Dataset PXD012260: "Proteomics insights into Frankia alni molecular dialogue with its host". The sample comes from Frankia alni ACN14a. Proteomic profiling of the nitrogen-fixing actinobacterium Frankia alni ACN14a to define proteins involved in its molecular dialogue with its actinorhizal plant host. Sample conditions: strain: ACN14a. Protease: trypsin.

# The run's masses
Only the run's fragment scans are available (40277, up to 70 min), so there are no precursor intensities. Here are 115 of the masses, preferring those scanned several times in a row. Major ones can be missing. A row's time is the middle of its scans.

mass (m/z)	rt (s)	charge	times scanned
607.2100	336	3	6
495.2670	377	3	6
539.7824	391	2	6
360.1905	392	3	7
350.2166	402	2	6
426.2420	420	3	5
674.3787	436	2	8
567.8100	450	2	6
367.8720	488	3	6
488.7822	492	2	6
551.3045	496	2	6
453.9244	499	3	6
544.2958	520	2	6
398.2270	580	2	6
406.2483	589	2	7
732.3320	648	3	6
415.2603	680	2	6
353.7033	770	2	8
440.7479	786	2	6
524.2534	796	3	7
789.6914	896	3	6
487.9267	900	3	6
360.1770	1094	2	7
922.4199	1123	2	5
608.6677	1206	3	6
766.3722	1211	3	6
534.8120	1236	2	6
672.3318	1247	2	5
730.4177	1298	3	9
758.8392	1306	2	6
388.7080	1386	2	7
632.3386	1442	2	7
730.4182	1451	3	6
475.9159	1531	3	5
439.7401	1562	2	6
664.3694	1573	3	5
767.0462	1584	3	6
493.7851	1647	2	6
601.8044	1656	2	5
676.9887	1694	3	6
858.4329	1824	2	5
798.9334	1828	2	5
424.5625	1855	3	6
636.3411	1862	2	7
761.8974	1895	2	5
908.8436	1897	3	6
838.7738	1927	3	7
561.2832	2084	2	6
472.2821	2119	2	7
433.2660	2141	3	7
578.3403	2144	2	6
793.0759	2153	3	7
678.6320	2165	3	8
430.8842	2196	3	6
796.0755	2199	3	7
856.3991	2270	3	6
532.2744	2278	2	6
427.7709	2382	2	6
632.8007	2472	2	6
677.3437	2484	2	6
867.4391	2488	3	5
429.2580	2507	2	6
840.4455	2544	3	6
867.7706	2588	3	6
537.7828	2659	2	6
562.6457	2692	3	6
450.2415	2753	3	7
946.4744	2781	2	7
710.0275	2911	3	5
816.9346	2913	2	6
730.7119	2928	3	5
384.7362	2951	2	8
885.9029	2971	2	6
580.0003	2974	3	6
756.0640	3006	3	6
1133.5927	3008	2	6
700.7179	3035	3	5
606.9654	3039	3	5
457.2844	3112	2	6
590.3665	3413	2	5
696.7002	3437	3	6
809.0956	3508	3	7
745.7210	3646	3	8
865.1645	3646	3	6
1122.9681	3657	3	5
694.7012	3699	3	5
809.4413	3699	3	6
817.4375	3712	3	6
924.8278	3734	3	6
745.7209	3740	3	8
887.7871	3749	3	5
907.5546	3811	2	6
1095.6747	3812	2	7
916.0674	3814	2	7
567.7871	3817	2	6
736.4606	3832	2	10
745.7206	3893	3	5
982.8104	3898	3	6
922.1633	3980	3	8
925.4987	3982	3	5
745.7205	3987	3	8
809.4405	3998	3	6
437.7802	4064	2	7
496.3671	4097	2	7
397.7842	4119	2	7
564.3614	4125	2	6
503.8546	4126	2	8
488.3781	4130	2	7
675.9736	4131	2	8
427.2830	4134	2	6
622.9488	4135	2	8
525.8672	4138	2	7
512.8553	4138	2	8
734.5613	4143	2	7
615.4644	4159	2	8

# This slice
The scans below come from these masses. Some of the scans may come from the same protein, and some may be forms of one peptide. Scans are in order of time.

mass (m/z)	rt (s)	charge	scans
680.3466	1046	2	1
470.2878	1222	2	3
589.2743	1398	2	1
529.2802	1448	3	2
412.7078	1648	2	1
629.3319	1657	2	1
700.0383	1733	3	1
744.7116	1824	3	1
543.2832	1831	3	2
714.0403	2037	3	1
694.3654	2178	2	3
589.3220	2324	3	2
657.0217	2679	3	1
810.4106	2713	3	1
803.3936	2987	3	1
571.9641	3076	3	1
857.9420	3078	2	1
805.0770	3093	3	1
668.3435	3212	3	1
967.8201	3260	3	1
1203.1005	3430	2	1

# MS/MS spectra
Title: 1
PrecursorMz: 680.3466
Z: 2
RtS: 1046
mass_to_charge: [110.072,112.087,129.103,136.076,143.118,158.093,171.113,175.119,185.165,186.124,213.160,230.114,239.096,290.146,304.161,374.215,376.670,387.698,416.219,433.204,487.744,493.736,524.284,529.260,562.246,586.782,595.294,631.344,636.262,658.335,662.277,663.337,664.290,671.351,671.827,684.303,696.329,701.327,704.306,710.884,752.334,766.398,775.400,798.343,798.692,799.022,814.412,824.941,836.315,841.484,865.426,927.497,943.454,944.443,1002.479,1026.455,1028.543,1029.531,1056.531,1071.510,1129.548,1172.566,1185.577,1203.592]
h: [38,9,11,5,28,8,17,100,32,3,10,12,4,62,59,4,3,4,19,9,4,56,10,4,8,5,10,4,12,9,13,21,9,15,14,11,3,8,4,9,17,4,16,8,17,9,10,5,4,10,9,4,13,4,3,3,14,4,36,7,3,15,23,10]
Proposed peptides:
#1 AVTQEIREEER, firm, 99%
Protein: Ribonuclease J (rnj, Q0RDU7)
Annotation: 175.119 y1, 304.161 y2, 1056.531 b9, 143.118 a2, 1185.577 b10, 416.219 y6²⁺, 171.113 b2, 1172.566 y9-NH3, 1028.543 a9, 671.827 precursor-NH3²⁺, 943.454 y7-NH3, 230.114 int. TQ, 814.412 y6-NH3, 595.294 y9²⁺, 112.087 imm(R-NH3), 433.204 y3, 562.246 y4, 701.327 y5-NH3, 158.093 y1-NH3, 1071.510 y8-NH3, 586.782 y9-NH3²⁺, 927.497 b8, 529.260 b5

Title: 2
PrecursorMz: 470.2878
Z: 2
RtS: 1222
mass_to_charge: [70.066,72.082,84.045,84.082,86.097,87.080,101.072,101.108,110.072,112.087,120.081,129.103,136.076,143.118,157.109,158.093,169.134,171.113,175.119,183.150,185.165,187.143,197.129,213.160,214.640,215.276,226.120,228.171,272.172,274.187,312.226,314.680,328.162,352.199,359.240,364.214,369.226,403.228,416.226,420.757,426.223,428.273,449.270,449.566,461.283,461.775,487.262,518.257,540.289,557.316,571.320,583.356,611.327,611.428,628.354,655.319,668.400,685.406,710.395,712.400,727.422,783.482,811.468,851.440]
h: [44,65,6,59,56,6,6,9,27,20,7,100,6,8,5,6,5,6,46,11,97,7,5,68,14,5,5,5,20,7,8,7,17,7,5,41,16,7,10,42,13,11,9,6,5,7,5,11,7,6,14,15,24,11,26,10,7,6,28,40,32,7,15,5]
Proposed peptides:
#1 KVELTPPR, good, 90%
Protein: Type III pantothenate kinase (coaX, Q0RB90)
Annotation: 72.082 imm(V), 84.082 imm(K-NH3), 86.097 imm(L/I), 175.119 y1, 70.066 imm(P), 712.400 y6, 272.172 y2, 112.087 imm(R-NH3), 369.226 y3, 811.468 y7, 583.356 y5, 101.108 a1, 352.199 y3-NH3, 461.775 precursor-NH3²⁺, 668.400 b6, 84.045 imm(E-H2O), 158.093 y1-NH3, 228.171 b2, 157.109 y1-H2O, 461.283 precursor-H2O²⁺

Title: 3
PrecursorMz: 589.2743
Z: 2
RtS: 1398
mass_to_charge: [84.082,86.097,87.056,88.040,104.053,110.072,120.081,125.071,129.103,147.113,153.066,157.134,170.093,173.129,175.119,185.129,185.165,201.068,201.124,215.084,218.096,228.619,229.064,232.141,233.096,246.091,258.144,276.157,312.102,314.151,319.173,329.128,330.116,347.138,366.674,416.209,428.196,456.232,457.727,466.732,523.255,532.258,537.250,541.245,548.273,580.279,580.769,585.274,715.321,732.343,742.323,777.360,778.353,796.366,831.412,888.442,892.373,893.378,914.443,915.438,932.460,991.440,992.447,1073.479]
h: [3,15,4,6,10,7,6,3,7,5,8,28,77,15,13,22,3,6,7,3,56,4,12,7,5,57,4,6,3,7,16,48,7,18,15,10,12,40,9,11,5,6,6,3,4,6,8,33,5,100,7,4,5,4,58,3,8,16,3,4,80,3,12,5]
Proposed peptides:
#1 NMTVFEHSGR, firm, 99%
Protein: Ribonuclease J (rnj, Q0RDU7)
Annotation: 732.343 y6, 932.460 y8, 831.412 y7, 246.091 b2, 218.096 a2, 329.128 b3-H2O, 456.232 y4, 585.274 y5, 347.138 b3, 319.173 y3, 173.129 int. TV-CO, 366.674 y6²⁺, 175.119 y1, 229.064 b2-NH3, 428.196 b4-H2O, 466.732 y8²⁺, 104.053 imm(M), 416.209 y7²⁺, 457.727 y8-H2O²⁺, 110.072 imm(H), 201.124 int. TV, 330.116 b3-NH3, 232.141 y2, 120.081 imm(F), 532.258 y9²⁺, 233.096 int. MT, 715.321 y6-NH3, 87.056 a1, 915.438 y8-NH3, 215.084 int. MT-H2O, 914.443 y8-H2O

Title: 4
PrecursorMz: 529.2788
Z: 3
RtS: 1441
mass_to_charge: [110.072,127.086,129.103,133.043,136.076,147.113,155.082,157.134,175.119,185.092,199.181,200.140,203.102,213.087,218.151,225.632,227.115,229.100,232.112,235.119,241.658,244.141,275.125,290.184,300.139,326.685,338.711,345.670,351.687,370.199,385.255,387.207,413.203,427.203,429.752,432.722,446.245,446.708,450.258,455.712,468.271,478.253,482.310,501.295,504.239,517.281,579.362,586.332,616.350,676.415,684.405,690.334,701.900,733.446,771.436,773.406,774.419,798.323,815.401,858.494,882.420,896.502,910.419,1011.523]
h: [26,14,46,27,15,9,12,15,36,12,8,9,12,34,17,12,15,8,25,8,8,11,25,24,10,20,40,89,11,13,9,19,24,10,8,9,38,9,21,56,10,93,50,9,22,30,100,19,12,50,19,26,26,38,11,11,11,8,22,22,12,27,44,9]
Proposed peptides:
#1 SRPHPDYGPPPPLR, firm, 99%
Protein: Ribonuclease J (rnj, Q0RDU7)
Annotation: 579.362 y5, 478.253 b4, 345.670 b6²⁺, 455.712 b8²⁺, 676.415 y6, 482.310 y4, 910.419 b8, 338.711 y6²⁺, 175.119 y1, 213.087 int. PD, 896.502 y8, 110.072 imm(H), 690.334 b6, 290.184 y5²⁺, 504.239 b9²⁺, 450.258 a4, 136.076 imm(Y), 227.115 b2-NH3, 127.086 int. GP-CO, 882.420 a8, 155.082 int. GP, 185.092 int. PD-CO, 244.141 b2, 427.203 b7²⁺, 446.708 b8-H2O²⁺, 1011.523 y9, 385.255 y3, 241.658 y4²⁺, 235.119 int. PH

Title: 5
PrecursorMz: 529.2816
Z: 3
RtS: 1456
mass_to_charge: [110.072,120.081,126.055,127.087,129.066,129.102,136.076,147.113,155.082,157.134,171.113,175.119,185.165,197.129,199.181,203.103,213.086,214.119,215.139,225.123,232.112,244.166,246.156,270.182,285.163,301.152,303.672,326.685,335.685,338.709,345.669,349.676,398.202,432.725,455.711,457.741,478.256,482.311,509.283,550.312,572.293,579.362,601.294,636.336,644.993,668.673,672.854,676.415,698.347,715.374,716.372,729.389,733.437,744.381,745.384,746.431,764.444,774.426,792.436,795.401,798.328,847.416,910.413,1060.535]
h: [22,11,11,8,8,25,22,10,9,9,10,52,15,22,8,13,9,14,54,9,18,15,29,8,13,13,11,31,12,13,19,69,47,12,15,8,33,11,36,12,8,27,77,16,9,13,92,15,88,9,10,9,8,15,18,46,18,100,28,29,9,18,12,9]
The same precursor as scan 4 and at about the same time. Shared peaks include scan 4's b6²⁺, b8, b8²⁺, y1, y4, y5, y6 and y6²⁺.
Proposed peptides:
#1 SRPHPDYGPPPPLR, firm, 99%
Protein: Ribonuclease J (rnj, Q0RDU7)
Annotation: 601.294 b11²⁺, 175.119 y1, 478.256 b4, 579.362 y5, 136.076 imm(Y), 110.072 imm(H), 345.669 b6²⁺, 455.711 b8²⁺, 676.415 y6, 338.709 y6²⁺, 910.413 b8, 482.311 y4, 733.437 y7
Looks chimeric with: ELGARPPAPPPEEAR/3 at m/z 529.61, with 246.156 y2, 698.347 y6, 792.436 b8, 795.401 y7, 1060.535 y10

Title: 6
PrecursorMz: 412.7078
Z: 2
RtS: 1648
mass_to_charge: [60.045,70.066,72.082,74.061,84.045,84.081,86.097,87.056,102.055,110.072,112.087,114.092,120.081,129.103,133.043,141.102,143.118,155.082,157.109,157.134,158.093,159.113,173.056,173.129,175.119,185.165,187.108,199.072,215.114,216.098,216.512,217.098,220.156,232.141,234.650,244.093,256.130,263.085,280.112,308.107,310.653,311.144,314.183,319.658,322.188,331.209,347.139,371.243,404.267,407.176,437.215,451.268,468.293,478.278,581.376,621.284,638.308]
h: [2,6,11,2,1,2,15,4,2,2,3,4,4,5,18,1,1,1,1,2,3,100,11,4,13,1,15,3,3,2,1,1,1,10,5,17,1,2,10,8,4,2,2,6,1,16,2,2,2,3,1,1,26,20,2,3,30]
Proposed peptides:
#1 SVC(cam)FVGR, firm, 99%
Protein: Ribonuclease J (rnj, Q0RDU7)
Annotation: 159.113 a2, 638.308 y5, 478.278 y4, 133.043 imm(C(cam)), 331.209 y3, 187.108 b2, 175.119 y1, 72.082 imm(V), 280.112 int. C(cam)F-CO, 232.141 y2, 308.107 int. C(cam)F, 319.658 y5²⁺, 120.081 imm(F), 158.093 y1-NH3, 215.114 y2-NH3, 621.284 y5-NH3, 112.087 imm(R-NH3), 407.176 int. VC(cam)F, 347.139 b3, 311.144 y5-NH3²⁺, 314.183 y3-NH3, 60.045 a1, 157.109 y1-H2O

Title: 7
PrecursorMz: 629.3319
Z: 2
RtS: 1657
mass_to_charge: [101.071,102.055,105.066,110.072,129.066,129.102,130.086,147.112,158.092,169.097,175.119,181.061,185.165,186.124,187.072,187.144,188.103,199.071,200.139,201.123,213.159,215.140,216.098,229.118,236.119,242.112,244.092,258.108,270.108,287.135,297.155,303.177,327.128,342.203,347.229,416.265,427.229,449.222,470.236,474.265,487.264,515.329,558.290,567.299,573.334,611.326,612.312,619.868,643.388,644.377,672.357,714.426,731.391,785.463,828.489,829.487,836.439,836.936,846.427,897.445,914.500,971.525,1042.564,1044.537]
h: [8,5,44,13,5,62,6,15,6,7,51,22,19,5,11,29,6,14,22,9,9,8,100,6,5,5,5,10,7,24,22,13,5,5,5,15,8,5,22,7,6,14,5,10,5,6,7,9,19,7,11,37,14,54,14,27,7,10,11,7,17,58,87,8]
Proposed peptides:
#1 SQAGEAAQVLQR, firm, 99%
Protein: Glycosyltransferase RgtA/B/C/D-like domain-containing protein (FRAAL2848, Q0RLW1)
Annotation: 216.098 b2, 1042.564 y10, 971.525 y9, 785.463 y7, 175.119 y1, 714.426 y6, 287.135 b3, 643.388 y5, 185.165 int. VL-CO, 914.500 y8, 416.265 y3, 515.329 y4, 199.071 b2-NH3, 303.177 y2, 187.072 int. GE, 258.108 int. AGE, 213.159 int. VL, 101.071 imm(Q), 270.108 b3-NH3, 188.103 a2, 158.092 y1-NH3, 129.066 int. AG, 102.055 imm(E), 327.128 b4-NH3
Looks chimeric with: LGDQDSAVAEVR/2 at m/z 630.31, with 474.265 y4, 573.334 y5, 644.377 y6, 846.427 y8

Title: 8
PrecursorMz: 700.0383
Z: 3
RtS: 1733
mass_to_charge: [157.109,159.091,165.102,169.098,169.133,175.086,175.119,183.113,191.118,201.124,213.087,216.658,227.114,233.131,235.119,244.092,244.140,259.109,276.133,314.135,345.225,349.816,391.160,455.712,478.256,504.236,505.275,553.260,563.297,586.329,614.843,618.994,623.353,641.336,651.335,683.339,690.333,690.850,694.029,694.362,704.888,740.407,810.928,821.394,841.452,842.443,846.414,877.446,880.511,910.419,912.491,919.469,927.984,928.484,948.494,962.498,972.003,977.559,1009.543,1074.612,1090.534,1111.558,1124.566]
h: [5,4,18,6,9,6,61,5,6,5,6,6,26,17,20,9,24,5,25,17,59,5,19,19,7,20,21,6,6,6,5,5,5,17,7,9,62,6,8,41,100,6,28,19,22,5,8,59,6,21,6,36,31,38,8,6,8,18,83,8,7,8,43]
Against scan 5, this peptide measures about 512.27 Da heavier. Shared peaks include that scan's b4, b8, b8²⁺ and y1.
Proposed peptides:
#1 SRPHPDYGPPPPLRADGLR, good, 90%
Protein: Ribonuclease J (rnj, Q0RDU7)
Annotation: 704.888 y13²⁺, 690.333 b6, 175.119 y1, 877.446 b16²⁺, 345.225 y3, 694.362 precursor-NH3³⁺, 928.484 y17²⁺ 13C, 919.469 y17-NH3²⁺, 927.984 y17²⁺, 810.928 y15²⁺, 227.114 b2-NH3, 244.140 b2, 910.419 b8, 504.236 b9²⁺, 235.119 int. PH, 455.712 b8²⁺, 977.559 y9-NH3, 244.092 int. ADG, 694.029 precursor-H2O³⁺, 1074.612 y10-NH3, 478.256 b4, 213.087 int. PD, 586.329 y11-NH3²⁺, 880.511 y8-NH3, 962.498 b18²⁺, 623.353 y12²⁺, 618.994 y17³⁺, 614.843 y12-NH3²⁺, 157.109 y1-H2O
Looks chimeric with: FQDPATVTEHVR/2 at m/z 700.35, with 276.133 b2, 391.160 b3, 641.336 y5, 740.407 y6, 841.452 y7, 912.491 y8, 1009.543 y9, 1124.566 y10

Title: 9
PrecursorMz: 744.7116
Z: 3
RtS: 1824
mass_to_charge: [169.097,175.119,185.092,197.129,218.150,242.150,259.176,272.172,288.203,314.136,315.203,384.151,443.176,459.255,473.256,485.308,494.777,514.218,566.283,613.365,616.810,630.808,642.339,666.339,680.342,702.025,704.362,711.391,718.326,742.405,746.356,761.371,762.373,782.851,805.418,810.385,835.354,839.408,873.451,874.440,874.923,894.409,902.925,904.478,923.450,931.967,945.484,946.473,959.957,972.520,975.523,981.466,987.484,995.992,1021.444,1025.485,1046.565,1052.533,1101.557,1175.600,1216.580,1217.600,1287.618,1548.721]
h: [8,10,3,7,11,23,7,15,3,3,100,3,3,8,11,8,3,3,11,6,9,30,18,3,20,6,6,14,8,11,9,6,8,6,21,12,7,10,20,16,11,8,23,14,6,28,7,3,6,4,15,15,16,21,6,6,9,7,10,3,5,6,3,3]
Proposed peptides:
#1 GALQNARPHADEVMEQGLPAK, firm, 99%
Protein: Glycosyltransferase RgtA/B/C/D-like domain-containing protein (FRAAL2848, Q0RLW1)
Annotation: 315.203 y3, 630.808 b12²⁺, 931.967 y17²⁺, 242.150 b3, 902.925 b17²⁺, 995.992 y18²⁺, 680.342 b13²⁺, 873.451 y8, 987.484 y18-NH3²⁺, 711.391 b7, 810.385 b15²⁺, 473.256 b9²⁺, 742.405 y7, 218.150 y2, 566.283 b11²⁺, 1101.557 y10, 169.097 int. PA, 485.308 y5, 894.409 b17-NH3²⁺, 1052.533 y19²⁺, 613.365 y6, 761.371 y14²⁺, 923.450 y17-NH3²⁺, 702.025 y19³⁺, 1216.580 y11, 972.520 y9, 1287.618 y12
Looks chimeric with: SPEEAAVTAVNTSGR/2 at m/z 744.87, with 175.119 y1, 185.092 b2, 314.136 b3, 443.176 b4, 514.218 b5, 805.418 y8, 904.478 y9, 975.523 y10, 1046.565 y11, 1175.600 y12

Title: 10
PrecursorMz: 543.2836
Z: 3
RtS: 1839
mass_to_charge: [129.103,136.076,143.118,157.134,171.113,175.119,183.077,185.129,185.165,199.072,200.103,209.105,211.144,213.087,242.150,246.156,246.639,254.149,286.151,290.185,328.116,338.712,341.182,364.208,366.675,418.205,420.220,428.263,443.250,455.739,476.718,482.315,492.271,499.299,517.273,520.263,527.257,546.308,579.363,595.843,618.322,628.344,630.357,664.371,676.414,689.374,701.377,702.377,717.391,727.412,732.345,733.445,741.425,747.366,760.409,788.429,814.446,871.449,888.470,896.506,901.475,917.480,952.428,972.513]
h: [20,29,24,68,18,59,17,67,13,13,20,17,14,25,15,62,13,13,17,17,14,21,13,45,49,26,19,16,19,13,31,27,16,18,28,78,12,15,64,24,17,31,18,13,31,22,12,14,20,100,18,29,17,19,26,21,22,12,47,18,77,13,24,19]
Compared with scan 5, this peptide measures about 42.01 Da heavier. Shared peaks include that scan's y1, y5, y6 and y6²⁺. Shifted by that mass, divided by the ion's charge: scan 5's b4 to 520.263, b6²⁺ to 366.675, b8 to 952.428, b8²⁺ to 476.718.
Proposed peptides:
#1 (ac)-SRPHPDYGPPPPLR, firm, 99%
Protein: Ribonuclease J (rnj, Q0RDU7)
Annotation: 520.263 b4, 579.363 y5, 175.119 y1, 366.675 b6²⁺, 476.718 b8²⁺, 676.414 y6, 136.076 imm(Y), 952.428 b8, 338.712 y6²⁺, 732.345 b6, 896.506 y8, 290.185 y5²⁺, 286.151 b2, 492.271 a4

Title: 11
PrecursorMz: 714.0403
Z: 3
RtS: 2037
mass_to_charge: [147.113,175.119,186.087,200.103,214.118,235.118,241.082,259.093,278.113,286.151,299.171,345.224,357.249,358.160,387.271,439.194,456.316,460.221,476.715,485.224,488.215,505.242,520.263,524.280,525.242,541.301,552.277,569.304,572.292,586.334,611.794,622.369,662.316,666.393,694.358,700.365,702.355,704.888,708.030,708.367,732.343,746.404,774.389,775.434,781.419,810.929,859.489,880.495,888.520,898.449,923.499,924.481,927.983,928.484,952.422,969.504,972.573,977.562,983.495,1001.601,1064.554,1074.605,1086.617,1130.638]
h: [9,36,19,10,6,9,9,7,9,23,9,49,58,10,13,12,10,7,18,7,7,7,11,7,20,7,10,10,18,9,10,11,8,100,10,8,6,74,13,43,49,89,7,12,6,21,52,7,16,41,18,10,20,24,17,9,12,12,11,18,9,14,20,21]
Against scan 8, this peptide measures about 42.01 Da heavier. The peaks in common include scan 8's y1, y3, y13²⁺, y15²⁺ and y17²⁺. Moved by the same mass, divided by the ion's charge: that scan's b2 to 286.151, b4 to 520.263, b6 to 732.343, b8 to 952.422, b8²⁺ to 476.715.
Proposed peptides:
#1 (ac)-SRPHPDYGPPPPLRADGLR, good, 90%
Protein: Ribonuclease J (rnj, Q0RDU7)
Annotation: 704.888 y13²⁺, 732.343 b6, 345.224 y3, 708.367 precursor-NH3³⁺, 898.449 b16²⁺, 175.119 y1, 928.484 y17²⁺ 13C, 286.151 b2, 810.929 y15²⁺, 525.242 b9²⁺, 927.983 y17²⁺, 476.715 b8²⁺, 952.422 b8, 1074.605 y10-NH3, 708.030 precursor-H2O³⁺, 977.562 y9-NH3, 520.263 b4, 983.495 b18²⁺, 358.160 b6-NH3²⁺, 586.334 y11-NH3²⁺, 235.118 int. PH, 662.316 b12-NH3²⁺, 880.495 y8-NH3
Looks chimeric with: ANIELLNETGVKK/2 at m/z 714.91, with 147.113 y1, 186.087 b2, 299.171 b3, 541.301 b5, 775.434 y7, 888.520 y8, 1001.601 y9, 1130.638 y10

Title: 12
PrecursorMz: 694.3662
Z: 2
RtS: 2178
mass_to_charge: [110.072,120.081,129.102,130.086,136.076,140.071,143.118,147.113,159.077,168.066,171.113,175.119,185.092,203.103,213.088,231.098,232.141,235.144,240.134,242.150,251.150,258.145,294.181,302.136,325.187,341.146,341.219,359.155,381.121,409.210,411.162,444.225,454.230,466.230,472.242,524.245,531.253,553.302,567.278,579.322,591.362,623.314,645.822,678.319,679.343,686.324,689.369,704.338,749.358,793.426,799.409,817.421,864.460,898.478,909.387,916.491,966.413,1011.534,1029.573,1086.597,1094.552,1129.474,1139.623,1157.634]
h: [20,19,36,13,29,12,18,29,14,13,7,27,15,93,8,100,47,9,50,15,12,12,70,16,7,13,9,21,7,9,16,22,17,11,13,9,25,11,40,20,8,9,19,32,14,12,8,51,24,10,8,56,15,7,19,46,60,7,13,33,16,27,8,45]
Proposed peptides:
#1 TEAGLVLHTGDFK, firm, 99%
Protein: Ribonuclease J (rnj, Q0RDU7)
Annotation: 231.098 b2, 203.103 a2, 294.181 y2, 817.421 y7, 704.338 y6, 916.491 y8, 1157.634 y11, 567.278 y5, 129.102 y1-H2O, 1086.597 y10, 147.113 y1, 359.155 b4, 110.072 imm(H), 579.322 y11²⁺, 120.081 imm(F), 143.118 int. GL-CO, 454.230 b5-H2O, 302.136 b3, 1094.552 b11, 411.162 int. HTGD, 242.150 int. AGL, 159.077 int. TG, 130.086 y1-NH3, 341.146 b4-H2O, 472.242 b5, 1029.573 y9, 251.150 int. LH, 686.324 y6-H2O, 553.302 b6-H2O, 466.230 y4, 409.210 y3, 341.219 int. AGLV, 799.409 y7-H2O, 1139.623 y11-H2O, 213.088 b2-H2O, 898.478 y8-H2O, 171.113 int. GL

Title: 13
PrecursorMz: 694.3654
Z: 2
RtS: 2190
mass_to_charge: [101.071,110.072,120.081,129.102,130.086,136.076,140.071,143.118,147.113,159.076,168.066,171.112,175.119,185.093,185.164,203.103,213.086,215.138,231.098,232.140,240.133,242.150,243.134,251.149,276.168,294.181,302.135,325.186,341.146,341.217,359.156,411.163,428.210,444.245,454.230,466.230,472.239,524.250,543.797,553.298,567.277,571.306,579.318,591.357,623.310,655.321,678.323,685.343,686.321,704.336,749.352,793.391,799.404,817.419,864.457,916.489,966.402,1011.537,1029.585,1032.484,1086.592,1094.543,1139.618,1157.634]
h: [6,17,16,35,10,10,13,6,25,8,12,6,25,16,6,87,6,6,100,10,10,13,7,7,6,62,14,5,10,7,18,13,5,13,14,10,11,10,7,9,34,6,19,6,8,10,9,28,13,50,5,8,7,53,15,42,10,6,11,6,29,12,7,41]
The same precursor as scan 12 and at about the same time. Recurring here: scan 12's y4, y5, y6, y7, y8, y10, y11 and y11²⁺.
Proposed peptides:
#1 TEAGLVLHTGDFK, firm, 99%
Protein: Ribonuclease J (rnj, Q0RDU7)
Annotation: 231.098 b2, 203.103 a2, 294.181 y2, 817.419 y7, 704.336 y6, 916.489 y8, 1157.634 y11, 129.102 y1-H2O, 567.277 y5, 1086.592 y10, 147.113 y1, 579.318 y11²⁺, 359.156 b4, 110.072 imm(H), 120.081 imm(F), 454.230 b5-H2O, 302.135 b3, 242.150 int. AGL, 444.245 a5, 686.321 y6-H2O, 411.163 int. HTGD, 1094.543 b11, 472.239 b5, 130.086 y1-NH3, 466.230 y4, 341.146 b4-H2O, 553.298 b6-H2O, 159.076 int. TG, 341.217 int. AGLV, 799.404 y7-H2O, 1139.618 y11-H2O, 543.797 y10²⁺, 251.149 int. LH, 571.306 b6, 276.168 y2-H2O, 171.112 int. GL, 143.118 int. GL-CO, 213.086 b2-H2O

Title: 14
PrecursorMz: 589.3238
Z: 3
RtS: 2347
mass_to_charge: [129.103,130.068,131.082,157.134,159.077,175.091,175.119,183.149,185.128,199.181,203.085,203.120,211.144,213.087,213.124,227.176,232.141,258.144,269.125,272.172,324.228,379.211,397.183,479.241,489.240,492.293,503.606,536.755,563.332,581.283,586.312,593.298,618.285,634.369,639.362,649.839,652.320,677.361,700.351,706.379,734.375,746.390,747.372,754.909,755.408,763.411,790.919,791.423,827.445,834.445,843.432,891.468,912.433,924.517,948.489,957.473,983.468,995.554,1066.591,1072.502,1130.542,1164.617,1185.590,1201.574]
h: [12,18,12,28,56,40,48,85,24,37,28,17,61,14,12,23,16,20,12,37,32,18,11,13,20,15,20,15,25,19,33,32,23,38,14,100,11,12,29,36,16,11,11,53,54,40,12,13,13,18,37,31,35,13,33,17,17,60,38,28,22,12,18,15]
Proposed peptides:
#1 TGVPILIDNPKEAGADR, good, 90%
Protein: Type III pantothenate kinase (coaX, Q0RB90)
Annotation: 649.839 y12²⁺, 159.077 b2, 755.408 y14²⁺ 13C, 754.909 y14²⁺, 175.119 y1, 843.432 y8, 706.379 y13²⁺, 593.298 y11²⁺, 324.228 int. PIL, 1072.502 y10, 618.285 y6, 258.144 b3, 489.240 y5, 503.606 y14³⁺, 1185.590 y11, 957.473 y9, 536.755 y10²⁺, 639.362 b12²⁺, 479.241 y9²⁺, 131.082 a2
Looks chimeric with: MAAPGHAFAPDNPWQR/3 at m/z 589.28, with 203.085 b2, 586.312 y4, 700.351 y5, 912.433 y7, 983.468 y8, 1130.542 y9, 1201.574 y10

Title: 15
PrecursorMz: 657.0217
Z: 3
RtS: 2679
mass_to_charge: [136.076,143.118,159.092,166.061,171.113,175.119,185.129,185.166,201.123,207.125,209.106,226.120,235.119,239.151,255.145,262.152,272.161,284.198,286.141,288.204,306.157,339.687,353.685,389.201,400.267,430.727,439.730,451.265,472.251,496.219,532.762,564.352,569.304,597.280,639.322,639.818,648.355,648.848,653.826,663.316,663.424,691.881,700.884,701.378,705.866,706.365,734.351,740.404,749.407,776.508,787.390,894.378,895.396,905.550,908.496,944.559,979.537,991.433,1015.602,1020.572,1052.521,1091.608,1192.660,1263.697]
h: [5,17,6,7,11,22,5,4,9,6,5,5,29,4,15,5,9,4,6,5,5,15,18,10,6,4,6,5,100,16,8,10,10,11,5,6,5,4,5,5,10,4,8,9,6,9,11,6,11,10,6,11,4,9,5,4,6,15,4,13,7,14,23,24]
Proposed peptides:
#1 VRTDPHATADELVLLYR, firm, 99%
Protein: Type III pantothenate kinase (coaX, Q0RB90)
Annotation: 472.251 b4, 235.119 int. PH, 1263.697 y11, 1192.660 y10, 175.119 y1, 353.685 b6²⁺, 1091.608 y9, 1020.572 y8, 749.407 y13²⁺, 597.280 b11²⁺, 569.304 b5, 663.424 y5, 776.508 y6, 564.352 y4, 389.201 b7²⁺, 706.365 b6, 905.550 y7, 532.762 b10²⁺, 700.884 y12²⁺, 740.404 y13-H2O²⁺, 439.730 b8²⁺, 207.125 int. PH-CO, 136.076 imm(Y), 306.157 int. PHA, 653.826 b12²⁺, 451.265 y3, 430.727 b8-H2O²⁺, 239.151 b2-NH3, 691.881 y12-H2O²⁺

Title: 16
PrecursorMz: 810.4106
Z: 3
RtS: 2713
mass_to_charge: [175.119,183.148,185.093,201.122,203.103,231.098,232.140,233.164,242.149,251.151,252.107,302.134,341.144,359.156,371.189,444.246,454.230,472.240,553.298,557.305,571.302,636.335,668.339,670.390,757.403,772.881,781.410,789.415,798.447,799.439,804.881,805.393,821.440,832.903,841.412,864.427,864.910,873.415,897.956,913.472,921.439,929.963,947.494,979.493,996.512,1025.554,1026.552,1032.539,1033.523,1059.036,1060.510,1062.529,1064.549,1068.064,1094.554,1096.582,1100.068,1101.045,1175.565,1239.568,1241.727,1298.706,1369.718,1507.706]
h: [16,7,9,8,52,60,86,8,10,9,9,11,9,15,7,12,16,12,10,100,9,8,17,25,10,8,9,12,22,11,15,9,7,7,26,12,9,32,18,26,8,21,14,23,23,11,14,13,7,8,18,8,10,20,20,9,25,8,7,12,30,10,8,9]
Relative to scan 12, the neutral mass is about 1041.49 Da heavier. The peaks in common include that scan's b2, b3, b4, b5 and b11. Shifted by that mass, divided by the ion's charge: scan 12's y4 to 1507.706 (y13 here), y11²⁺ to 1100.068 (y20²⁺ here).
Proposed peptides:
#1 TEAGLVLHTGDFKM(ox)DQLPLDGR, firm, 99%
Protein: Ribonuclease J (rnj, Q0RDU7)
Annotation: 557.305 y5, 232.140 y2, 231.098 b2, 203.103 a2, 873.415 y15²⁺, 913.472 y8, 670.390 y6, 1100.068 y20²⁺, 979.493 y17²⁺, 996.512 y9-CH4SO, 798.447 y7, 929.963 y16²⁺, 1068.064 y20-CH4SO²⁺, 1094.554 b11, 1060.510 y9, 897.956 y16-CH4SO²⁺, 668.339 y11²⁺, 454.230 b5-H2O, 175.119 y1, 804.881 y14²⁺, 359.156 b4, 947.494 y17-CH4SO²⁺, 472.240 b5, 444.246 a5, 302.134 b3, 1064.549 y19²⁺, 242.149 int. QL, 553.298 b6-H2O, 251.151 int. LH, 781.410 y7-NH3, 864.910 y15-NH3²⁺, 341.144 b4-H2O, 571.302 b6, 1507.706 y13, 1369.718 b13, 921.439 y16-NH3²⁺, 1033.523 b19-NH3²⁺

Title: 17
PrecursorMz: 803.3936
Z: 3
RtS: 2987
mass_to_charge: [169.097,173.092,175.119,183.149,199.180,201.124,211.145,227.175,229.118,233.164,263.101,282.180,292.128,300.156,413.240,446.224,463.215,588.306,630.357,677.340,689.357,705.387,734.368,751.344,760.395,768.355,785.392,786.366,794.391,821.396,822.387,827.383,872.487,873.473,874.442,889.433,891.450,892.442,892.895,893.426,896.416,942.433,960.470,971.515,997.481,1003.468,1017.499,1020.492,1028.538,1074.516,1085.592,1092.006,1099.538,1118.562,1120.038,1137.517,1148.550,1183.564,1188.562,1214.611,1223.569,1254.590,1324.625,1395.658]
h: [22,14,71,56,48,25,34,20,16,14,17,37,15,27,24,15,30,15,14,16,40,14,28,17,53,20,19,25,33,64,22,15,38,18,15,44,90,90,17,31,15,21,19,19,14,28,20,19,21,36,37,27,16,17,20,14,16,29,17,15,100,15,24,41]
Proposed peptides:
#1 APGDLDRVFFTNGGAEATENAVR picked at isotope +1, firm, 99%
Protein: Aminotransferase (FRAAL1423, Q0RQU2)
Annotation: 175.119 y1, 760.395 y7, 889.433 y8, 689.357 y6, 1074.516 y11, 169.097 b2, 1017.499 y10, 1120.038 y21²⁺, 960.470 y9, 1118.562 b10, 1188.562 y12, 588.306 y5

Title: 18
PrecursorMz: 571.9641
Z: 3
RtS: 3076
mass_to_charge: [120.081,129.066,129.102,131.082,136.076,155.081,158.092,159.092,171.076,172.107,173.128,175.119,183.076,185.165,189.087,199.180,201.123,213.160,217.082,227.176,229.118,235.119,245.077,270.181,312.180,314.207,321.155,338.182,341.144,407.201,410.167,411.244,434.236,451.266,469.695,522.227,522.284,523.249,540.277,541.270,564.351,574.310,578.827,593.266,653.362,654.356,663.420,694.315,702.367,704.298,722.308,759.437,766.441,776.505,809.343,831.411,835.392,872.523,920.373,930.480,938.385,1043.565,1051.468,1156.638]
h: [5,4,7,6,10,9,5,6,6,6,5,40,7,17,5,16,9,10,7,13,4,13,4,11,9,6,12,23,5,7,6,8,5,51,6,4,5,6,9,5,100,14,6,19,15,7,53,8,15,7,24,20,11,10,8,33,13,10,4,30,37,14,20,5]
Against scan 15, this peptide measures about 255.17 Da lighter. The peaks in common include scan 15's y1, y3, y4, y5 and y6. Shifted by that mass, divided by the ion's charge: scan 15's b4 to 217.082 (b2 here), b11²⁺ to 469.695 (b9²⁺ here).
Proposed peptides:
#1 TDPHATADELVLLYR, firm, 98%
Protein: Type III pantothenate kinase (coaX, Q0RB90)
Annotation: 564.351 y4, 663.420 y5, 451.266 y3, 175.119 y1, 938.385 b9, 338.182 y2, 1051.468 b10, 593.266 int. PHATAD, 185.165 int. LV-CO, 199.180 int. LL-CO, 235.119 int. PH, 227.176 int. LL, 321.155 y2-NH3, 136.076 imm(Y), 213.160 int. LV, 776.505 y6, 809.343 b8, 694.315 b7, 217.082 b2, 407.201 int. PHAT, 469.695 b9²⁺, 434.236 y3-NH3, 158.092 y1-NH3, 189.087 a2, 522.227 b5, 245.077 int. DE, 920.373 b9-H2O
Looks chimeric with: QAGTSLLLVEQYVHR/3 at m/z 571.98, with 312.180 y2, 411.244 y3, 574.310 y4, 702.367 y5, 831.411 y6, 930.480 y7, 1043.565 y8

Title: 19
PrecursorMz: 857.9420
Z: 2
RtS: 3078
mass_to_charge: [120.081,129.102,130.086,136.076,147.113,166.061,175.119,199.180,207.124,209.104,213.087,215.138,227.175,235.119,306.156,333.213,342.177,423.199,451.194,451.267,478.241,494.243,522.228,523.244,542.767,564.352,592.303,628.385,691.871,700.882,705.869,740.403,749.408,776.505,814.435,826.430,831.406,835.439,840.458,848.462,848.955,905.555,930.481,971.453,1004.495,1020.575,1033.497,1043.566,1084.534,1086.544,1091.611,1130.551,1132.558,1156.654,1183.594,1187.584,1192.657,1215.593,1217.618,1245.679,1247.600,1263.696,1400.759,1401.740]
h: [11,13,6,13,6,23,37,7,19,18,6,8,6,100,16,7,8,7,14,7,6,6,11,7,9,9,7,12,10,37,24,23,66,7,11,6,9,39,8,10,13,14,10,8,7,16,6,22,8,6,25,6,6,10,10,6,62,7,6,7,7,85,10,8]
Proposed peptides:
#1 TDPHATADELVLLYR picked at isotope +1, firm, 99%
Protein: Type III pantothenate kinase (coaX, Q0RB90)
Annotation: 235.119 int. PH, 1263.696 y11, 749.408 y13²⁺, 1192.657 y10, 175.119 y1, 700.882 y12²⁺, 1091.611 y9, 740.403 y13-H2O²⁺, 207.124 int. PH-CO, 209.104 int. HA, 306.156 int. PHA, 1020.575 y8, 905.555 y7, 451.194 b4, 136.076 imm(Y), 522.228 b5, 691.871 y12-H2O²⁺, 1400.759 y12, 564.352 y4, 423.199 a4, 776.505 y6, 1245.679 y11-H2O, 199.180 int. LL-CO, 451.267 y3, 478.241 int. PHATA, 227.175 int. LL, 213.087 int. DP

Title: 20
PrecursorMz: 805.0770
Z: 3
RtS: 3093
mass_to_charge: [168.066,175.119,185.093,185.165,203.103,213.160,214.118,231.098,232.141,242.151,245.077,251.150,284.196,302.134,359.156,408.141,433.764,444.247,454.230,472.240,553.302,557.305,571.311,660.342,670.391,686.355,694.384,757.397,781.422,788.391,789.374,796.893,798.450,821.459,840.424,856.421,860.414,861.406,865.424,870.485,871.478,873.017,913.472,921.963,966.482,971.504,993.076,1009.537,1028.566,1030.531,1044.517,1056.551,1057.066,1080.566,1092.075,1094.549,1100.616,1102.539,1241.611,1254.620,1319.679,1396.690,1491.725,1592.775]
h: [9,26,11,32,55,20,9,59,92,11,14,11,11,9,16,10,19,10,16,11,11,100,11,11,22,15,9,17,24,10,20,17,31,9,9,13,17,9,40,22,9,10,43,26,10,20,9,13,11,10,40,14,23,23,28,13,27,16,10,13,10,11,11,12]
Against scan 16, this peptide measures about 16.00 Da lighter. The peaks in common include that scan's b6, b11, y1, y2, y5, y6, y7 and y8. Moved by the same mass, divided by the ion's charge: scan 16's y9 to 1044.517, y11²⁺ to 660.342, y13 to 1491.725, y14²⁺ to 796.893, y15²⁺ to 865.424.
Proposed peptides:
#1 TEAGLVLHTGDFKMDQLPLDGR, firm, 99%
Protein: Ribonuclease J (rnj, Q0RDU7)
Annotation: 557.305 y5, 232.141 y2, 231.098 b2, 203.103 a2, 913.472 y8, 865.424 y15²⁺, 1044.517 y9, 185.165 int. LV-CO, 798.450 y7, 1092.075 y20²⁺, 175.119 y1, 921.963 y16²⁺, 781.422 y7-NH3, 670.391 y6, 971.504 y17²⁺, 213.160 int. LV, 796.893 y14²⁺, 454.230 b5-H2O, 359.156 b4, 1056.551 y19²⁺, 856.421 y15-H2O²⁺, 1094.549 b11, 1592.775 y14, 472.240 b5, 242.151 int. QL, 251.150 int. LH, 1491.725 y13, 553.302 b6-H2O, 571.311 b6, 660.342 y11²⁺, 1319.679 y11, 1241.611 b12, 444.247 a5, 302.134 b3, 821.459 b8

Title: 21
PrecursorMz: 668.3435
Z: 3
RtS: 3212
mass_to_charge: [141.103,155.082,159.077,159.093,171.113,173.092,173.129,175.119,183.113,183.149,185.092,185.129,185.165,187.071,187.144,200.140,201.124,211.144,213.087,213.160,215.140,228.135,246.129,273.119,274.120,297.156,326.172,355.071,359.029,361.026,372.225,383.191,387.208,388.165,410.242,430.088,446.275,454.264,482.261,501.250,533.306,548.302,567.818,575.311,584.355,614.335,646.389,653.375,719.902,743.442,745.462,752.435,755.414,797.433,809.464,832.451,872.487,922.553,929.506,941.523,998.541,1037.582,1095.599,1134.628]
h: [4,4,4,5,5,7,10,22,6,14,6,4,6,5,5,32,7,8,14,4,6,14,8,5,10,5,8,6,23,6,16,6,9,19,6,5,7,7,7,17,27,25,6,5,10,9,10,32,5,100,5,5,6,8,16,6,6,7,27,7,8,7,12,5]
Proposed peptides:
#1 NIC(cam)LISTGSQGEPLSALSR, firm, 99%
Protein: Ribonuclease J (rnj, Q0RDU7)
Annotation: 743.442 y7, 200.140 a2, 533.306 y5, 929.506 y9, 175.119 y1, 388.165 b3, 501.250 b4, 372.225 y7²⁺, 228.135 b2, 183.149 int. PL-CO, 274.120 int. IC(cam), 646.389 y6, 387.208 int. IC(cam)L, 614.335 b5, 211.144 int. PL, 246.129 int. IC(cam)-CO, 446.275 y4, 872.487 y8, 187.071 int. GE, 273.119 int. GSQ, 185.129 int. AL, 159.077 int. TG
Looks chimeric with: SLPDLGVPNLGPR/2 at m/z 667.87, with 201.124 b2, 653.375 y6, 809.464 y8, 922.553 y9, 1037.582 y10, 1134.628 y11

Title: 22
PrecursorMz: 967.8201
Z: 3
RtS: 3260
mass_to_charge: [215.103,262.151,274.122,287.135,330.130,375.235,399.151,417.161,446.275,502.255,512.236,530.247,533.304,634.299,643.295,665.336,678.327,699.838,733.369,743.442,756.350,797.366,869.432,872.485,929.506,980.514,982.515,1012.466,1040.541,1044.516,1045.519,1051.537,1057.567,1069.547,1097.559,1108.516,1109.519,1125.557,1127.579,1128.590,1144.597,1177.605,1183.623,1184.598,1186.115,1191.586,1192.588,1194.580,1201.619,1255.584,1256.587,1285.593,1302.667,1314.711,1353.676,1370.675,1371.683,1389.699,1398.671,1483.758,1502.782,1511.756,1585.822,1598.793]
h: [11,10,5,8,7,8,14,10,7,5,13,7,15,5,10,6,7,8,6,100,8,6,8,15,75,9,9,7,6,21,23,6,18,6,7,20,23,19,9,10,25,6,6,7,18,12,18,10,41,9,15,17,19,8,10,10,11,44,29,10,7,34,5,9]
Proposed peptides:
#1 DVDSLPDRNIC(cam)LISTGSQGEPLSALSR picked at isotope +1, firm, 99%
Protein: Ribonuclease J (rnj, Q0RDU7)
Annotation: 743.442 y7, 929.506 y9, 1389.699 y14, 1201.619 y12, 1511.756 b13, 1398.671 b12, 1144.597 y11, 1125.557 b10, 1302.667 y13, 1186.115 y22²⁺, 1057.567 y10, 1285.593 b11, 533.304 y5, 872.485 y8, 399.151 b4-H2O, 512.236 b5-H2O, 1371.683 y14-H2O, 215.103 b2, 1483.758 a13, 643.295 b11²⁺, 417.161 b4, 1370.675 a12, 262.151 y2, 1128.590 y11-NH3 13C, 1127.579 y11-NH3, 1598.793 b14, 699.838 b12²⁺, 756.350 int. PDRNIC(cam), 375.235 y3, 446.275 y4, 1012.466 b9, 330.130 b3, 530.247 b5, 1502.782 y15, 1097.559 a10, 1177.605 y22-NH3²⁺, 1040.541 y10-NH3, 502.255 a5, 274.122 int. IC(cam)

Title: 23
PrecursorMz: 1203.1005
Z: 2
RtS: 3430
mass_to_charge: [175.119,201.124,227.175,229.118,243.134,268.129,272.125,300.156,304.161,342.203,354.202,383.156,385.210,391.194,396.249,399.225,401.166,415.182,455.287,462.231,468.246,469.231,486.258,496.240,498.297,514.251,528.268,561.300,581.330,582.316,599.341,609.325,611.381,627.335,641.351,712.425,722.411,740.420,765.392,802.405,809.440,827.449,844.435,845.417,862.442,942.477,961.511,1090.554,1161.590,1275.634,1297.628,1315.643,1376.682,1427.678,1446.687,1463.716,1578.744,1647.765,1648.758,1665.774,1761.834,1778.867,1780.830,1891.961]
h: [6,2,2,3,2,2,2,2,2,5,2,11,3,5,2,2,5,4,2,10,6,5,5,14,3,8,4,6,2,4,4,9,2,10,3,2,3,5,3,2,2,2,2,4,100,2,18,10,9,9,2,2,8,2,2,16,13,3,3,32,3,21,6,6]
Proposed peptides:
#1 EGVDLLLSDSTNAEVPGFVASER, firm, 99%
Protein: Ribonuclease J (rnj, Q0RDU7)
Annotation: 862.442 y8, 1665.774 y16, 1778.867 y17, 961.511 y9, 1463.716 y14, 496.240 b5-H2O, 1578.744 y15, 383.156 b4-H2O, 1090.554 y10, 462.231 y4, 627.335 b6, 1275.634 y12, 1161.590 y11, 609.325 b6-H2O, 514.251 b5, 1376.682 y13, 561.300 y5, 175.119 y1, 401.166 b4, 342.203 int. DLL, 391.194 y3, 486.258 a5, 740.420 b7, 599.341 a6, 845.417 y8-NH3, 229.118 int. DL, 765.392 y7, 1648.758 y16-NH3, 722.411 b7-H2O, 1761.834 y17-NH3, 1647.765 y16-H2O, 385.210 int. GVDL, 942.477 b9, 712.425 a7, 227.175 int. LL, 268.129 b3-H2O, 1297.628 b13-H2O, 300.156 int. AEV, 1315.643 b13, 455.287 int. DLLL, 809.440 b8-H2O, 272.125 int. GVD, 201.124 int. LS, 304.161 y2, 827.449 b8, 1446.687 y14-NH3, 844.435 y8-H2O

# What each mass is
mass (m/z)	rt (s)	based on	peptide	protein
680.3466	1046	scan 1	AVTQEIREEER	rnj
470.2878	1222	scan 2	KVELTPPR	coaX
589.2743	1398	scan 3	NMTVFEHSGR	rnj
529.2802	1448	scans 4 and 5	SRPHPDYGPPPPLR	rnj
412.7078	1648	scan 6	SVC(cam)FVGR	rnj
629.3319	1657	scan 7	SQAGEAAQVLQR	Glycosyltransferase RgtA/B/C/D-like domain-containing protein (Q0RLW1)
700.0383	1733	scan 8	SRPHPDYGPPPPLRADGLR	rnj
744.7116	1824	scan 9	GALQNARPHADEVMEQGLPAK	Glycosyltransferase RgtA/B/C/D-like domain-containing protein (Q0RLW1)
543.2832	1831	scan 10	(ac)-SRPHPDYGPPPPLR	rnj
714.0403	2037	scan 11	(ac)-SRPHPDYGPPPPLRADGLR	rnj
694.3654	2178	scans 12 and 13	TEAGLVLHTGDFK	rnj
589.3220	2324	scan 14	TGVPILIDNPKEAGADR	coaX
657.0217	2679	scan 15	VRTDPHATADELVLLYR	coaX
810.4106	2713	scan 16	TEAGLVLHTGDFKM(ox)DQLPLDGR	rnj
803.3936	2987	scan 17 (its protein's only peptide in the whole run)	APGDLDRVFFTNGGAEATENAVR picked at isotope +1	Aminotransferase (Q0RQU2) (rests on one peptide)
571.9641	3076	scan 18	TDPHATADELVLLYR	coaX
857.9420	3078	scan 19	TDPHATADELVLLYR picked at isotope +1	coaX
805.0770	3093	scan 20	TEAGLVLHTGDFKMDQLPLDGR	rnj
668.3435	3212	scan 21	NIC(cam)LISTGSQGEPLSALSR	rnj
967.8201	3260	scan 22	DVDSLPDRNIC(cam)LISTGSQGEPLSALSR picked at isotope +1	rnj
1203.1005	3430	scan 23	EGVDLLLSDSTNAEVPGFVASER	rnj

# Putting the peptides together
- Scans 1, 3, 4, 5, 6, 8, 10, 11, 12, 13, 16, 20, 21, 22 and 23: 10 peptides of Ribonuclease J (rnj, Q0RDU7). These scans cover residues 2-20, 33-42, 126-136, 163-184, 197-219, 261-267 and 294-320 of its 561 residues.
- Scans 2, 14, 15, 18 and 19: 4 peptides of Type III pantothenate kinase (coaX, Q0RB90). These scans cover residues 28-44, 90-106 and 166-173 of its 250 residues.
- Scans 7 and 9: 2 peptides of Glycosyltransferase RgtA/B/C/D-like domain-containing protein (FRAAL2848, Q0RLW1). These scans cover residues 530-541 and 633-653 of its 666 residues.